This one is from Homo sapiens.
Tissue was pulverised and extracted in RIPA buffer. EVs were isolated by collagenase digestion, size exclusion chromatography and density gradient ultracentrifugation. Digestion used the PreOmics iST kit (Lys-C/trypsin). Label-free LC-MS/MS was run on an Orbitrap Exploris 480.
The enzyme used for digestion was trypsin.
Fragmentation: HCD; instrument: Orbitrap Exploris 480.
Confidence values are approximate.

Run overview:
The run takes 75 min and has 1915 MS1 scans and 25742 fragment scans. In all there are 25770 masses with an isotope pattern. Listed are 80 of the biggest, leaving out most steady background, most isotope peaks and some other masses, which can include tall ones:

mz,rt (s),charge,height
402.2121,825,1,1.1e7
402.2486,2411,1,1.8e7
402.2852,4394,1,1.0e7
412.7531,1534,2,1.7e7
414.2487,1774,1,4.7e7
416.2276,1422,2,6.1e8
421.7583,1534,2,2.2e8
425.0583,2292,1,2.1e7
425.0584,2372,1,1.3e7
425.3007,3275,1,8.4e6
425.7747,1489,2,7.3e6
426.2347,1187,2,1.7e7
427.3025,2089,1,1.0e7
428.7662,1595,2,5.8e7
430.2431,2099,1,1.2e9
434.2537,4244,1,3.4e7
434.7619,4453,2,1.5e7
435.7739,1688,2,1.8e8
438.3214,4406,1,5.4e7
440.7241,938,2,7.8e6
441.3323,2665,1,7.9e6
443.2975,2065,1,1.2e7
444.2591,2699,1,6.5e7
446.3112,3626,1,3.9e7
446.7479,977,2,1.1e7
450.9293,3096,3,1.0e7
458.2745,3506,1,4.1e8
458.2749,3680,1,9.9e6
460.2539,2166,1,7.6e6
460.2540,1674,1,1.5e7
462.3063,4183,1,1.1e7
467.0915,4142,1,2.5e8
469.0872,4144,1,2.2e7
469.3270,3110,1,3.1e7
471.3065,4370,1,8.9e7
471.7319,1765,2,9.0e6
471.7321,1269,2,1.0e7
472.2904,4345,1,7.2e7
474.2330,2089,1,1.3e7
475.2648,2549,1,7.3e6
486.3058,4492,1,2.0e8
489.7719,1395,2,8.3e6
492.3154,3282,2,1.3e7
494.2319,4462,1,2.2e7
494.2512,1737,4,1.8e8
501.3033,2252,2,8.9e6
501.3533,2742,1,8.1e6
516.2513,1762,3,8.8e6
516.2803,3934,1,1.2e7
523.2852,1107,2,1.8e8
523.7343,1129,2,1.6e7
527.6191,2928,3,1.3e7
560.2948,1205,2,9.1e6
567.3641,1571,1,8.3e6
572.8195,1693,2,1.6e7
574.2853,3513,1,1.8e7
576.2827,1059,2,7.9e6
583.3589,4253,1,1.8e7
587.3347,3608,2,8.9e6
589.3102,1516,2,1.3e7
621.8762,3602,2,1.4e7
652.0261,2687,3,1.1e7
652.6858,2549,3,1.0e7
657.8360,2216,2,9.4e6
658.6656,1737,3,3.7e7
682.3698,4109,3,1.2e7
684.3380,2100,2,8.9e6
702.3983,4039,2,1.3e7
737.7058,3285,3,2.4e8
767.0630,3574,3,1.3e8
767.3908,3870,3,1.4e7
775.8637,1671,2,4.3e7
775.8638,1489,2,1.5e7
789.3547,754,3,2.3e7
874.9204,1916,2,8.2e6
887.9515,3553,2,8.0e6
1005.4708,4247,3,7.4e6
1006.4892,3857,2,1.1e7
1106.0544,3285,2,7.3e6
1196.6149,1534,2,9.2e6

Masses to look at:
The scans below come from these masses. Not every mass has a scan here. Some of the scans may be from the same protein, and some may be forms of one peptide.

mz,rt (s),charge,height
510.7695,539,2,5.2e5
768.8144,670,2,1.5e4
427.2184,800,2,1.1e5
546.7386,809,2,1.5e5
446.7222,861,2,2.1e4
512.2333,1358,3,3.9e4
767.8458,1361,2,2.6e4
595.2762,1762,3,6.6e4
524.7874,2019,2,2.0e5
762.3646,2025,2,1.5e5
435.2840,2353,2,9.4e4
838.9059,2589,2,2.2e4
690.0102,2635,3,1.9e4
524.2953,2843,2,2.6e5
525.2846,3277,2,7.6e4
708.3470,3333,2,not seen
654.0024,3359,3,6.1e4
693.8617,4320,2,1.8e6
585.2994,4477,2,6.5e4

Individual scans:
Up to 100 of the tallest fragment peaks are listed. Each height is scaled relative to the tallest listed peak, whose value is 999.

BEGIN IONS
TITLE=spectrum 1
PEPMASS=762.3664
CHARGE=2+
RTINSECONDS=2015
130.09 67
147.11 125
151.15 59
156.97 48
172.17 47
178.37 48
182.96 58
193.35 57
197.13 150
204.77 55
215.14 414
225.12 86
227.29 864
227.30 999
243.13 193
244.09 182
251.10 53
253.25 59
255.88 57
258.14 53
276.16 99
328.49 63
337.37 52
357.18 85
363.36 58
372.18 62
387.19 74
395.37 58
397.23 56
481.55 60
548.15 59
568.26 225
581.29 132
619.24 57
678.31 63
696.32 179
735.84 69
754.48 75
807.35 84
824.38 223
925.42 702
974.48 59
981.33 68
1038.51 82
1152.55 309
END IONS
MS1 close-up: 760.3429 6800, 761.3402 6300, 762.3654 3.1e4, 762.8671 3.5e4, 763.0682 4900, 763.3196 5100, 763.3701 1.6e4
What each peak is: y1 = 147.11, y2 = 276.16, y4 = 568.26, y5 = 696.32, y6 = 824.38, y7 = 925.42, y8 = 1038.51, y9 = 1152.55, b2 = 243.13, b3 = 372.18, y1-NH3 = 130.09, y2-H2O = 258.14, y3-H2O = 387.19, y5-H2O = 678.31, y6-NH3 = 807.35, b2-H2O = 225.12, b5-H2O = 581.29, a2 = 215.14, int(EN) = 244.09, int(IEN) = 357.18
Candidate: EIENLTQQYEEK
Conf.: confident
Protein: Myosin-11 (MYH11, P35749)

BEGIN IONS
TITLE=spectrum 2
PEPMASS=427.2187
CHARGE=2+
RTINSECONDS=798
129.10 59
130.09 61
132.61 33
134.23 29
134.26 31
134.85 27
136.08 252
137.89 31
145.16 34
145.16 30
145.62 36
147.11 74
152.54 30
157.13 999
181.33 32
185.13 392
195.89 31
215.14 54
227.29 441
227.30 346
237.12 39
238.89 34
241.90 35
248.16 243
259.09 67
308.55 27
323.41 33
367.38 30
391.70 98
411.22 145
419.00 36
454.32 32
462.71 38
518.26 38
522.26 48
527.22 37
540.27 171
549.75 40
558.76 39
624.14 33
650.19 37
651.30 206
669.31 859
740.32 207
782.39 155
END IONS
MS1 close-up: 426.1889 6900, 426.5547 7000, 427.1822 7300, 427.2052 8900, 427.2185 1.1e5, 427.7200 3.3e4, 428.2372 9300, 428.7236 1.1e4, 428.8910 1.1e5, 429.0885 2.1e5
What each peak is: y1 = 147.11, y2 = 248.16, y3 = 411.22, y4 = 540.27, y5 = 669.31, y6 = 782.39, y6(2+) = 391.70, b2 = 185.13, y1-H2O = 129.10, y1-NH3 = 130.09, y4-H2O = 522.26, y5-H2O = 651.30, a2 = 157.13, int(EE) = 259.09, immonium Y = 136.08
Candidate: ALEEYTK
Conf.: confident
Protein: Apolipoprotein A-I (APOA1, P02647)

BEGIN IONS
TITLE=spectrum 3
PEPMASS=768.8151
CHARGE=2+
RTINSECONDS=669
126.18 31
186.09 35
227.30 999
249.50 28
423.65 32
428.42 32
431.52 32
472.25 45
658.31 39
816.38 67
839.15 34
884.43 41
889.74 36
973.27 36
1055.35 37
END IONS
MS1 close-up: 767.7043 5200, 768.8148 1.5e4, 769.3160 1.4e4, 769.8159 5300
What each peak is: y4 = 472.25, y6 = 658.31, y8 = 816.38, b2 = 186.09
Candidate: GQGSM(ox)DEGTADERAP
Conf.: probable
Protein: Lysosome membrane protein 2 (SCARB2, Q14108)

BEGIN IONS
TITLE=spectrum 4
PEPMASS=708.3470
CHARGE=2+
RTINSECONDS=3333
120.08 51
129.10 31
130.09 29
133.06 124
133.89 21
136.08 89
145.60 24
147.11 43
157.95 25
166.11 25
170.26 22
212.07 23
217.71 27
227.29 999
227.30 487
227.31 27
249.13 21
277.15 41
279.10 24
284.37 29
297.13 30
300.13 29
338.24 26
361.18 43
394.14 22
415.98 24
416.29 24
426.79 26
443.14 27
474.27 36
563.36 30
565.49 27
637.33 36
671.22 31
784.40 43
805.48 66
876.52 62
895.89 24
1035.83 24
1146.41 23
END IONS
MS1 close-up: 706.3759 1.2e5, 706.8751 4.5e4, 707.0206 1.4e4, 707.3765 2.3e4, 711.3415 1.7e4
What each peak is: y1 = 147.11, y4 = 416.29, y5 = 563.36, y7 = 805.48, y8 = 876.52, b2 = 279.10, y1-H2O = 129.10, y1-NH3 = 130.09, immonium F = 120.08, immonium Y = 136.08
Candidate: YDNM(ox)AELFAVVK
Conf.: probable
Protein: Vacuolar protein sorting-associated protein 28 homolog (VPS28, Q9UK41)

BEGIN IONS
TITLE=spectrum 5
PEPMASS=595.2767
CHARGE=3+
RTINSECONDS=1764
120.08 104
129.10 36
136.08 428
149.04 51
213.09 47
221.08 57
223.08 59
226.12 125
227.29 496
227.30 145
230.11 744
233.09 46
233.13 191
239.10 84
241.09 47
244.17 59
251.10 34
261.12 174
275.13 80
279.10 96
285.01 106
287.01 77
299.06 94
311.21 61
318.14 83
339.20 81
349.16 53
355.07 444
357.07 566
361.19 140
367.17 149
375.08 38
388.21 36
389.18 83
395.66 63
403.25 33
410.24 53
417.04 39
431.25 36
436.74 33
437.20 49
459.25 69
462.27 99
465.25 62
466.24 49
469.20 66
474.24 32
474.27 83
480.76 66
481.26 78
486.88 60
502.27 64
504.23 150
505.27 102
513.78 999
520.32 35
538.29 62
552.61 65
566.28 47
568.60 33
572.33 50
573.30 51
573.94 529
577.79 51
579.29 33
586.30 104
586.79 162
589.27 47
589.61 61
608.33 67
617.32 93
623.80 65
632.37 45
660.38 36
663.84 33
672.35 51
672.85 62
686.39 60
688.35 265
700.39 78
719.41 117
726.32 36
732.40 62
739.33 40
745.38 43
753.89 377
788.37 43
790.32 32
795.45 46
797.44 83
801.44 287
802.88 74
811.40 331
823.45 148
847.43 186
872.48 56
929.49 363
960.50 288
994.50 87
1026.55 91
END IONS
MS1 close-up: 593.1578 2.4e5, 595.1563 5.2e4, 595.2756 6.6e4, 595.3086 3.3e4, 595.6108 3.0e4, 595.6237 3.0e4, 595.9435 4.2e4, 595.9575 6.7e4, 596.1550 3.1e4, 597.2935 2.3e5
What each peak is: y2 = 244.17, y6 = 790.32, y6(2+) = 395.66, y7(2+) = 469.20, b3 = 403.25, b6 = 732.40, b7 = 847.43, b8 = 994.50, b9(2+) = 566.28, b10(2+) = 623.80, y1-H2O = 129.10, y4-CH4SO = 474.24, y7-CH4SO(2+) = 437.20, b2-NH3(2+) = 120.08, parent-CH4SO(3+) = 573.94, parent-H2O(3+) = 589.27, parent-H2O(3+) M+1 = 589.61
Candidate: RVFITDDFHDM(ox)M(ox)PK
Conf.: probable
Protein: Endoplasmin (HSP90B1, P14625)
Likely co-fragmented peptide: YDYQRQPDSGISSIR/3 at m/z 595.62, with b2 = 279.10, y4 = 462.27, y6 = 632.37, y7 = 719.41, b5 = 726.32

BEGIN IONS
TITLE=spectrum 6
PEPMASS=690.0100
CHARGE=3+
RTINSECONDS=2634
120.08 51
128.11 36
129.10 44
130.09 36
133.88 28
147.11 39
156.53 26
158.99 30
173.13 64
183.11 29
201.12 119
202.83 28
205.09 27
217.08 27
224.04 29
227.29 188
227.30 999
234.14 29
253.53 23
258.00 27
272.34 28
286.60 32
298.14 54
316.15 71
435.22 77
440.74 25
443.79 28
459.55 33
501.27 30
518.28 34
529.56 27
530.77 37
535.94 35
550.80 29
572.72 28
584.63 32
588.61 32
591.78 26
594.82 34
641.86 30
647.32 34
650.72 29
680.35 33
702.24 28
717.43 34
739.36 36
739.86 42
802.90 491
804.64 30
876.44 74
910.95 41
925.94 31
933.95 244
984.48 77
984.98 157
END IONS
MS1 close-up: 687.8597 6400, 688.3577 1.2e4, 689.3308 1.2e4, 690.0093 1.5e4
What each peak is: no assignments
Candidate: no confident match

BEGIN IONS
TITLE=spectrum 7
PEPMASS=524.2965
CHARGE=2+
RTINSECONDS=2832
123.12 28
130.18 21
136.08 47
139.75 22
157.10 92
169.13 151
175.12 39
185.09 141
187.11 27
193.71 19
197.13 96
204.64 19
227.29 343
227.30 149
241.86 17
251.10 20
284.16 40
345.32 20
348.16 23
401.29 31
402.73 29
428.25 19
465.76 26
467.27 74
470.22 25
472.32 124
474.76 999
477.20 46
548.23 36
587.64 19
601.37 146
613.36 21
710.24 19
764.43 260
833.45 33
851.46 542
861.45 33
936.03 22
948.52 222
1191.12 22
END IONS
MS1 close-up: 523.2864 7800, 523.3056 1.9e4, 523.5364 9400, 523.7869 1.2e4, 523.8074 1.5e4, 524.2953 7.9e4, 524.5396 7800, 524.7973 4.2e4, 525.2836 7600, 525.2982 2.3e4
What each peak is: y1 = 175.12, y3 = 401.29, y4 = 472.32, y5 = 601.37, y6 = 764.43, y7 = 851.46, y8 = 948.52, y8(2+) = 474.76, b2 = 197.13, b3 = 284.16, y7-H2O = 833.45, y8-H2O(2+) = 465.76, a2 = 169.13, int(PS-CO) = 157.10, int(PS) = 185.09, int(SY) = 251.10, int(PSY) = 348.16, int(PSYQ(deam)) = 477.20, int(PSYQ(deam)A) = 548.23, immonium Y = 136.08
Candidate: VPSYQ(deam)ALLR
Conf.: confident
Protein: Collagen alpha-1(VI) chain (COL6A1, P12109)

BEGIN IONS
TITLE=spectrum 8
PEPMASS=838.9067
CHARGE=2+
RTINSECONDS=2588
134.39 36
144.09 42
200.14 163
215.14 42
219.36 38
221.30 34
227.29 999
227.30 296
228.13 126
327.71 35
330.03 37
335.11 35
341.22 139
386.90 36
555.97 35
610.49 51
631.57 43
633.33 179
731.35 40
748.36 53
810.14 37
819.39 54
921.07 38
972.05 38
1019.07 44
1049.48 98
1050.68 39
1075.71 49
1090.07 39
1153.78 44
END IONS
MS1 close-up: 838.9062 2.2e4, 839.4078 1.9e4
What each peak is: y5 = 633.33, y6 = 748.36, y7 = 819.39, y9 = 1049.48, b2 = 228.13, b3 = 341.22, a2 = 200.14
Candidate: NLLTGETEADPEM(ox)IK
Conf.: probable
Protein: Putative lipid scramblase CLPTM1 (CLPTM1, O96005)

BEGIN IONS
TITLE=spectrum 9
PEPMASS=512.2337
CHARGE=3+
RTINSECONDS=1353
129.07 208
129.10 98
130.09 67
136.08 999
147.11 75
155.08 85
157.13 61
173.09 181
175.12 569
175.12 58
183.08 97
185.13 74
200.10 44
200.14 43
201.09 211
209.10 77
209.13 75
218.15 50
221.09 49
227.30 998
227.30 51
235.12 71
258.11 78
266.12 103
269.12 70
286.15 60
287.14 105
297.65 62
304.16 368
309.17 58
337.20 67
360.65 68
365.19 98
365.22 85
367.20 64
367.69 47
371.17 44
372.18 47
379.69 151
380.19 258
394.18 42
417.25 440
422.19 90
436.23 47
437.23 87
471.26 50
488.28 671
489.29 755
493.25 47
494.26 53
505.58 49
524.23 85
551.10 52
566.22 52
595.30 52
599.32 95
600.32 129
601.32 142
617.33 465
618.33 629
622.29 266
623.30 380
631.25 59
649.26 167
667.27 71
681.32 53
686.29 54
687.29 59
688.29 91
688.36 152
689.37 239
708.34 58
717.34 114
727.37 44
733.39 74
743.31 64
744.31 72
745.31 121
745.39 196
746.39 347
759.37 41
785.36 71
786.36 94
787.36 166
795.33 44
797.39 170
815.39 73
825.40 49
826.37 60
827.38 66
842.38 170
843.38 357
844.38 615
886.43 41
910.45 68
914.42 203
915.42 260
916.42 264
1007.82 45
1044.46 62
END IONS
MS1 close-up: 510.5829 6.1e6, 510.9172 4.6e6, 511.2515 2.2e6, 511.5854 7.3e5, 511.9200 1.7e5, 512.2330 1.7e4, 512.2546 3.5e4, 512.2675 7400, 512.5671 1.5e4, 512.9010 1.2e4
What each peak is: y1 = 147.11, y2 = 218.15, y3 = 365.22, y7 = 797.39, b2 = 235.12, b5 = 566.22, b6 = 667.27, b8 = 795.33, y1-H2O = 129.10, y1-NH3 = 130.09, y2-H2O = 200.14, y7-CH4SO = 733.39, b6-H2O = 649.26, b7-H2O(2+) = 360.65
Candidate: HPESN(deam)TAGM(ox)DIFAK
Conf.: probable
Protein: Chloride intracellular channel protein 4 (CLIC4, Q9Y696)

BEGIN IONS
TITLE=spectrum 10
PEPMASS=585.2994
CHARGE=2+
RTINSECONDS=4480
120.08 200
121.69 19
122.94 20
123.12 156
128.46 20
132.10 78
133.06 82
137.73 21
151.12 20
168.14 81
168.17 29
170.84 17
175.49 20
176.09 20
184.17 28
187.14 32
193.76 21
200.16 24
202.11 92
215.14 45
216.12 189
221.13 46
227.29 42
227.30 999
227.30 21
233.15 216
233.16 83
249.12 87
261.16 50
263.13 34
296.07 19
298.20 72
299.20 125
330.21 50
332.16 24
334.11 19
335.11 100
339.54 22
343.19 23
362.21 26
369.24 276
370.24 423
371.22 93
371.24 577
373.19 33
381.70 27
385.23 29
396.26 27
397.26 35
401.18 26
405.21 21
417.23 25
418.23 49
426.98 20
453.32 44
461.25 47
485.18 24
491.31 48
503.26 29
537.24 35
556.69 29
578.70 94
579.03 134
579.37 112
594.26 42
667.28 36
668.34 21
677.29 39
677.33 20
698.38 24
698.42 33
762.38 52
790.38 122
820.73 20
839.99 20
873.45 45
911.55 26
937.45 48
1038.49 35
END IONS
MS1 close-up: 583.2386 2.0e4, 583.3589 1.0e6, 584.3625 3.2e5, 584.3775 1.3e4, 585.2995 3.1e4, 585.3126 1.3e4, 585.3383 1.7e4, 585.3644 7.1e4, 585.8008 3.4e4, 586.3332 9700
What each peak is: y1 = 132.10, y2 = 233.15, b2 = 261.16, b4 = 537.24, b5 = 594.26, b7 = 790.38, b8 = 937.45, b9 = 1038.49, y2-H2O = 215.14, y7-H2O = 762.38, b8-CH4SO = 873.45, a2 = 233.16, a3 = 362.21, immonium F = 120.08
Candidate: IFEM(ox)GPVFTL
Conf.: confident
Protein: Cytochrome c oxidase subunit 2 (MT-CO2, P00403)

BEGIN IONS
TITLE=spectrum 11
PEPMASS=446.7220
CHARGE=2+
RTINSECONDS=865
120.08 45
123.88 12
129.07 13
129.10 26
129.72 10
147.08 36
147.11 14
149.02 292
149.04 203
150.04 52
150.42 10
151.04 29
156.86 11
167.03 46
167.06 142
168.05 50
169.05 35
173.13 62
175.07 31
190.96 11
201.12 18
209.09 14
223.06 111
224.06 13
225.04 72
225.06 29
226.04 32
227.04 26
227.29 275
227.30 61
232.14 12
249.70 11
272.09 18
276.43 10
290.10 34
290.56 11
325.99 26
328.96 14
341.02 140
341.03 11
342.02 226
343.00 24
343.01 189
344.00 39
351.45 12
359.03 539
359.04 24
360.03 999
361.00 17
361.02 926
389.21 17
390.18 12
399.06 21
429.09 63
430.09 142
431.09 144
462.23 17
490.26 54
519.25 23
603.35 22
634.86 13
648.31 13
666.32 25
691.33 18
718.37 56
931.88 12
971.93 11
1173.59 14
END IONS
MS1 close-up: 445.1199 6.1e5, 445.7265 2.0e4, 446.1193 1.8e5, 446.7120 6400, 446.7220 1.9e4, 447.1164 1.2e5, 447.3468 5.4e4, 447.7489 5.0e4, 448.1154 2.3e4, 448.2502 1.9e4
What each peak is: y3 = 389.21, y4 = 490.26, y5 = 603.35, y6 = 718.37, b2 = 175.07, b3 = 290.10, b3-H2O = 272.09, a2 = 147.08
Candidate: SSDLTDRV
Conf.: likely
Protein: Aquaporin-1 (AQP1, P29972), if the peptide is right

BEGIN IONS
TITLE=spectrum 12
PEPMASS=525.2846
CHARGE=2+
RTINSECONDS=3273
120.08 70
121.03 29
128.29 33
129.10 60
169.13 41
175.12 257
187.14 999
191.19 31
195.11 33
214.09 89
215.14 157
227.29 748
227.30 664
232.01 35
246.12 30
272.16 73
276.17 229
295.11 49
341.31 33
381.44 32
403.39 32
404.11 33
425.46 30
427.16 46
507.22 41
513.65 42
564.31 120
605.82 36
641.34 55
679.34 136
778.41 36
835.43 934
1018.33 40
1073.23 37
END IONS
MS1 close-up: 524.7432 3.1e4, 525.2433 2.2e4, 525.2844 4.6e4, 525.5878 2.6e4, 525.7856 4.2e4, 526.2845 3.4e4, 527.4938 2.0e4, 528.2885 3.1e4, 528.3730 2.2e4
What each peak is: y1 = 175.12, y4 = 564.31, y5 = 679.34, y6 = 778.41, y7 = 835.43, b2 = 215.14, b3 = 272.16, a2 = 187.14, immonium F = 120.08
Candidate: TIGVDFLER
Conf.: confident
Protein: Ras-related protein Rab-23 (RAB23, Q9ULC3)

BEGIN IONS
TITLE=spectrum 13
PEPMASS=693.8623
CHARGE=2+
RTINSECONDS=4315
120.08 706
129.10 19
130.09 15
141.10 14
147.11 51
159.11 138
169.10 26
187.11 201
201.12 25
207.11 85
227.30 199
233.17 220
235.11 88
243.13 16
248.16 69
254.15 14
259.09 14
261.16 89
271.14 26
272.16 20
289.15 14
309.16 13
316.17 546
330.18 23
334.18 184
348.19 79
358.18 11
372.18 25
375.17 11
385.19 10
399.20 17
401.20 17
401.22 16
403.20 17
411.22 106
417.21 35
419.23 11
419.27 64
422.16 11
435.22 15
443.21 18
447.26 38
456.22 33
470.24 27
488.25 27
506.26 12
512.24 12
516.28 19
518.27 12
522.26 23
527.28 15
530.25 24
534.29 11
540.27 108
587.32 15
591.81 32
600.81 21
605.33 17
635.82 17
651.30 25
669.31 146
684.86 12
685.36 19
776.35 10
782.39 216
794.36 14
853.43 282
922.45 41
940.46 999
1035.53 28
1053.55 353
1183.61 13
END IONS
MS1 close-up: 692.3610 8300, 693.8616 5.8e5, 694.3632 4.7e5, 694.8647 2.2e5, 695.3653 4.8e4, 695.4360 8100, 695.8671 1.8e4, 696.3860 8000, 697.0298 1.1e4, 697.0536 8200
Compared with scan 2, the neutral mass is about 533.29 Da heavier. Shared peaks include that scan's y1, y2, y3, y4, y5 and y6.
What each peak is: y1 = 147.11, y2 = 248.16, y3 = 411.22, y4 = 540.27, y5 = 669.31, y6 = 782.39, y7 = 853.43, y8 = 940.46, y9 = 1053.55, y9(2+) = 527.28, y10(2+) = 600.81, b2 = 187.11, b3 = 334.18, b4 = 447.26, b5 = 534.29, b6 = 605.33, y1-H2O = 129.10, y1-NH3 = 130.09, y4-H2O = 522.26, y5-H2O = 651.30, y8-H2O = 922.45, y9-H2O = 1035.53, y9-H2O(2+) = 518.27, y10-H2O(2+) = 591.81, b2-H2O = 169.10, b3-H2O = 316.17, b5-H2O = 516.28, b6-H2O = 587.32, a2 = 159.11, a4 = 419.27, parent-H2O(2+) = 684.86, int(LS) = 201.12, int(SF-CO) = 207.11, int(FL-CO) = 233.17, int(SF) = 235.11, int(LE) = 243.13, int(LSA-H2O) = 254.15, int(EE) = 259.09, int(FL) = 261.16, int(LSA) = 272.16, int(SFL-H2O) = 330.18, int(SFL) = 348.19, int(LEE) = 372.18, int(SALE) = 401.20, int(FLSA) = 419.23, int(EEY) = 422.16, int(SFLS) = 435.22, int(ALEE) = 443.21, immonium F = 120.08, parent-H2O(2+) M+1 = 685.36
Candidate: VSFLSALEEYTK
Conf.: confident
Protein: Apolipoprotein A-I (APOA1, P02647)

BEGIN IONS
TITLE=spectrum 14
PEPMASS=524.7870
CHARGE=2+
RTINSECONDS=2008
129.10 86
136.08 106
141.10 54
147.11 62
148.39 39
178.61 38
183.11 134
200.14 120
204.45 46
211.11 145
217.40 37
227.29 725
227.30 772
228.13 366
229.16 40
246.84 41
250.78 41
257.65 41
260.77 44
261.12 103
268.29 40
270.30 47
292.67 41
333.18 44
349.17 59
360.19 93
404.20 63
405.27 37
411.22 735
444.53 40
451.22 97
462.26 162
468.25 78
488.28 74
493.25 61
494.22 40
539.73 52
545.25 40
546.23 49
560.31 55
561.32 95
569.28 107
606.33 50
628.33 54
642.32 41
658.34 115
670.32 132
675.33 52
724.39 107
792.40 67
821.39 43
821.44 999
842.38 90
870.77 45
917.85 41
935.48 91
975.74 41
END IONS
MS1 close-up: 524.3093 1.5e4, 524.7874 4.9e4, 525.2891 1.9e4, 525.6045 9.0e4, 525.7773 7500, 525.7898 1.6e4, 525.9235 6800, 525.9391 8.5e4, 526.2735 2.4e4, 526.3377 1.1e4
What each peak is: y1 = 147.11, y3 = 349.17, y4 = 462.26, y5 = 561.32, y6 = 724.39, y7 = 821.44, y7(2+) = 411.22, y8 = 935.48, y8(2+) = 468.25, b2 = 228.13, y1-H2O = 129.10, b2-NH3 = 211.11, a2 = 200.14, int(PY) = 261.12, int(PYV) = 360.19, int(PYVLS) = 560.31, int(PYVLSD) = 675.33, immonium Y = 136.08
Candidate: INPYVLSDK
Conf.: confident
Protein: Leucyl-cystinyl aminopeptidase (LNPEP, Q9UIQ6)
Likely co-fragmented peptide: LNHQLEGLTFQM(ox)K/3 at m/z 525.60, with b4 = 493.25, y4 = 569.28, y5 = 670.32, b7 = 792.40

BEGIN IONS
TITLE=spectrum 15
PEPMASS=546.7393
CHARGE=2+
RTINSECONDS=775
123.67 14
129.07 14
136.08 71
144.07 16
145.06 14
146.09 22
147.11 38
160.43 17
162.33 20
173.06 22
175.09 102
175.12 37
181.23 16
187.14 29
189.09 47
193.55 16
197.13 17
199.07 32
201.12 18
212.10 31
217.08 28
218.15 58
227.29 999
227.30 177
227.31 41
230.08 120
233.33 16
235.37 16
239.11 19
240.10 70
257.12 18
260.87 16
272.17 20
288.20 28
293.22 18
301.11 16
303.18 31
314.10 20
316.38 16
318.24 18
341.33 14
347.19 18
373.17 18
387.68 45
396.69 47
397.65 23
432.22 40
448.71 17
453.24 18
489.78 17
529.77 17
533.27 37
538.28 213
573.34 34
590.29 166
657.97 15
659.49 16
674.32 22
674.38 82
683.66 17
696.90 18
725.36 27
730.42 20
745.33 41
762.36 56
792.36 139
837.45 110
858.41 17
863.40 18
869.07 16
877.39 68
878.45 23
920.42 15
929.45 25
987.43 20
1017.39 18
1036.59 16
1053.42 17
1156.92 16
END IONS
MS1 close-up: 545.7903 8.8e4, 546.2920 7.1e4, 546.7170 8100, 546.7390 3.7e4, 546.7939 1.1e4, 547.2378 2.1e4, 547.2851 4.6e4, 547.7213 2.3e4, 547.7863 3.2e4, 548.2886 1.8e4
What each peak is: y1 = 175.12, y2 = 303.18, y3 = 432.22, y4 = 533.27, y5 = 590.29, y6 = 792.36, y6(2+) = 396.69, y7 = 863.40, y8 = 920.42, b2 = 173.06, b3 = 230.08, b4 = 301.11, y6-H2O(2+) = 387.68, a2 = 145.06
Candidate: DGGAW(ox)GTEQR
Conf.: probable
Protein: Galectin-1 (LGALS1, P09382)

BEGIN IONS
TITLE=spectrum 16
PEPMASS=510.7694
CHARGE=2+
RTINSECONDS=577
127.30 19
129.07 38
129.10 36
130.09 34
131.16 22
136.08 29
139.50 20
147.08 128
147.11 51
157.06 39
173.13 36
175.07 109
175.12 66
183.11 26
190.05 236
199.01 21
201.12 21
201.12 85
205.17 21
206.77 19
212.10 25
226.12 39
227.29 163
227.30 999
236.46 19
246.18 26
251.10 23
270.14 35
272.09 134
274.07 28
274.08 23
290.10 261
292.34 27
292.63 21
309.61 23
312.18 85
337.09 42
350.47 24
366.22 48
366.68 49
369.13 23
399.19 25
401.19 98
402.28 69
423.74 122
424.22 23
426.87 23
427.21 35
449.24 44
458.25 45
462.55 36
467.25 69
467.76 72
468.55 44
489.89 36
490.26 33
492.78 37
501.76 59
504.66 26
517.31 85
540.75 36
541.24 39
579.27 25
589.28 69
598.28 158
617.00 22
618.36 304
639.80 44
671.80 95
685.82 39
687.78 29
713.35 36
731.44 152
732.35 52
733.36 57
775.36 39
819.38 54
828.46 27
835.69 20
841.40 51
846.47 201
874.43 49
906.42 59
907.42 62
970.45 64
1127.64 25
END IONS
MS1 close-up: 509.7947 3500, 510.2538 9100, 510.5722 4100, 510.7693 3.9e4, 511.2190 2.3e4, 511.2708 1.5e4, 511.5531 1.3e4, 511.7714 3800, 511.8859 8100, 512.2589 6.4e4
What each peak is: y1 = 147.11, y2 = 246.18, y3 = 402.28, y4 = 517.31, y5 = 618.36, y6 = 731.44, y6(2+) = 366.22, y7 = 846.47, y7(2+) = 423.74, y8(2+) = 467.25, b2 = 175.07, b3 = 290.10, b7 = 775.36, b8 = 874.43, y1-H2O = 129.10, y1-NH3 = 130.09, y7-H2O = 828.46, y8-H2O(2+) = 458.25, b2-H2O = 157.06, b3-H2O = 272.09, a2 = 147.08, parent-H2O(2+) = 501.76, y8(2+) M+1 = 467.76
Candidate: SSDLTDRVK
Conf.: confident
Protein: Aquaporin-1 (AQP1, P29972)

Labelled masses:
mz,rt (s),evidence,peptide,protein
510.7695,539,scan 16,SSDLTDRVK,AQP1
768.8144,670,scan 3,GQGSM(ox)DEGTADERAP,SCARB2
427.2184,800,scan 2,ALEEYTK,APOA1
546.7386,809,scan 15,DGGAW(ox)GTEQR,LGALS1
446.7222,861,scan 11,SSDLTDRV (uncertain),"AQP1, if the peptide is right"
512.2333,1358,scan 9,HPESN(deam)TAGM(ox)DIFAK,CLIC4
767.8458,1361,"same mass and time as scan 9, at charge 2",HPESN(deam)TAGM(ox)DIFAK,CLIC4
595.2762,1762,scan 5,RVFITDDFHDM(ox)M(ox)PK,HSP90B1
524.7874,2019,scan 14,INPYVLSDK,LNPEP
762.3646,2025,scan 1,EIENLTQQYEEK,MYH11
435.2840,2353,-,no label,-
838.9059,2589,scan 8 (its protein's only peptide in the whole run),NLLTGETEADPEM(ox)IK,CLPTM1 (rests on one peptide)
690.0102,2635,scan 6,no label,-
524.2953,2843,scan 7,VPSYQ(deam)ALLR,COL6A1
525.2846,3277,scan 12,TIGVDFLER,RAB23
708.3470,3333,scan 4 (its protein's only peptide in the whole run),YDNM(ox)AELFAVVK,VPS28 (rests on one peptide)
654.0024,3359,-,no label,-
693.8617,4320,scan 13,VSFLSALEEYTK,APOA1
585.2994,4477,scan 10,IFEM(ox)GPVFTL,MT-CO2

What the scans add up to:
- Scans 2 and 13: 2 peptides of Apolipoprotein A-I (APOA1, P02647). These scans cover residues 251-262 of its 267 residues.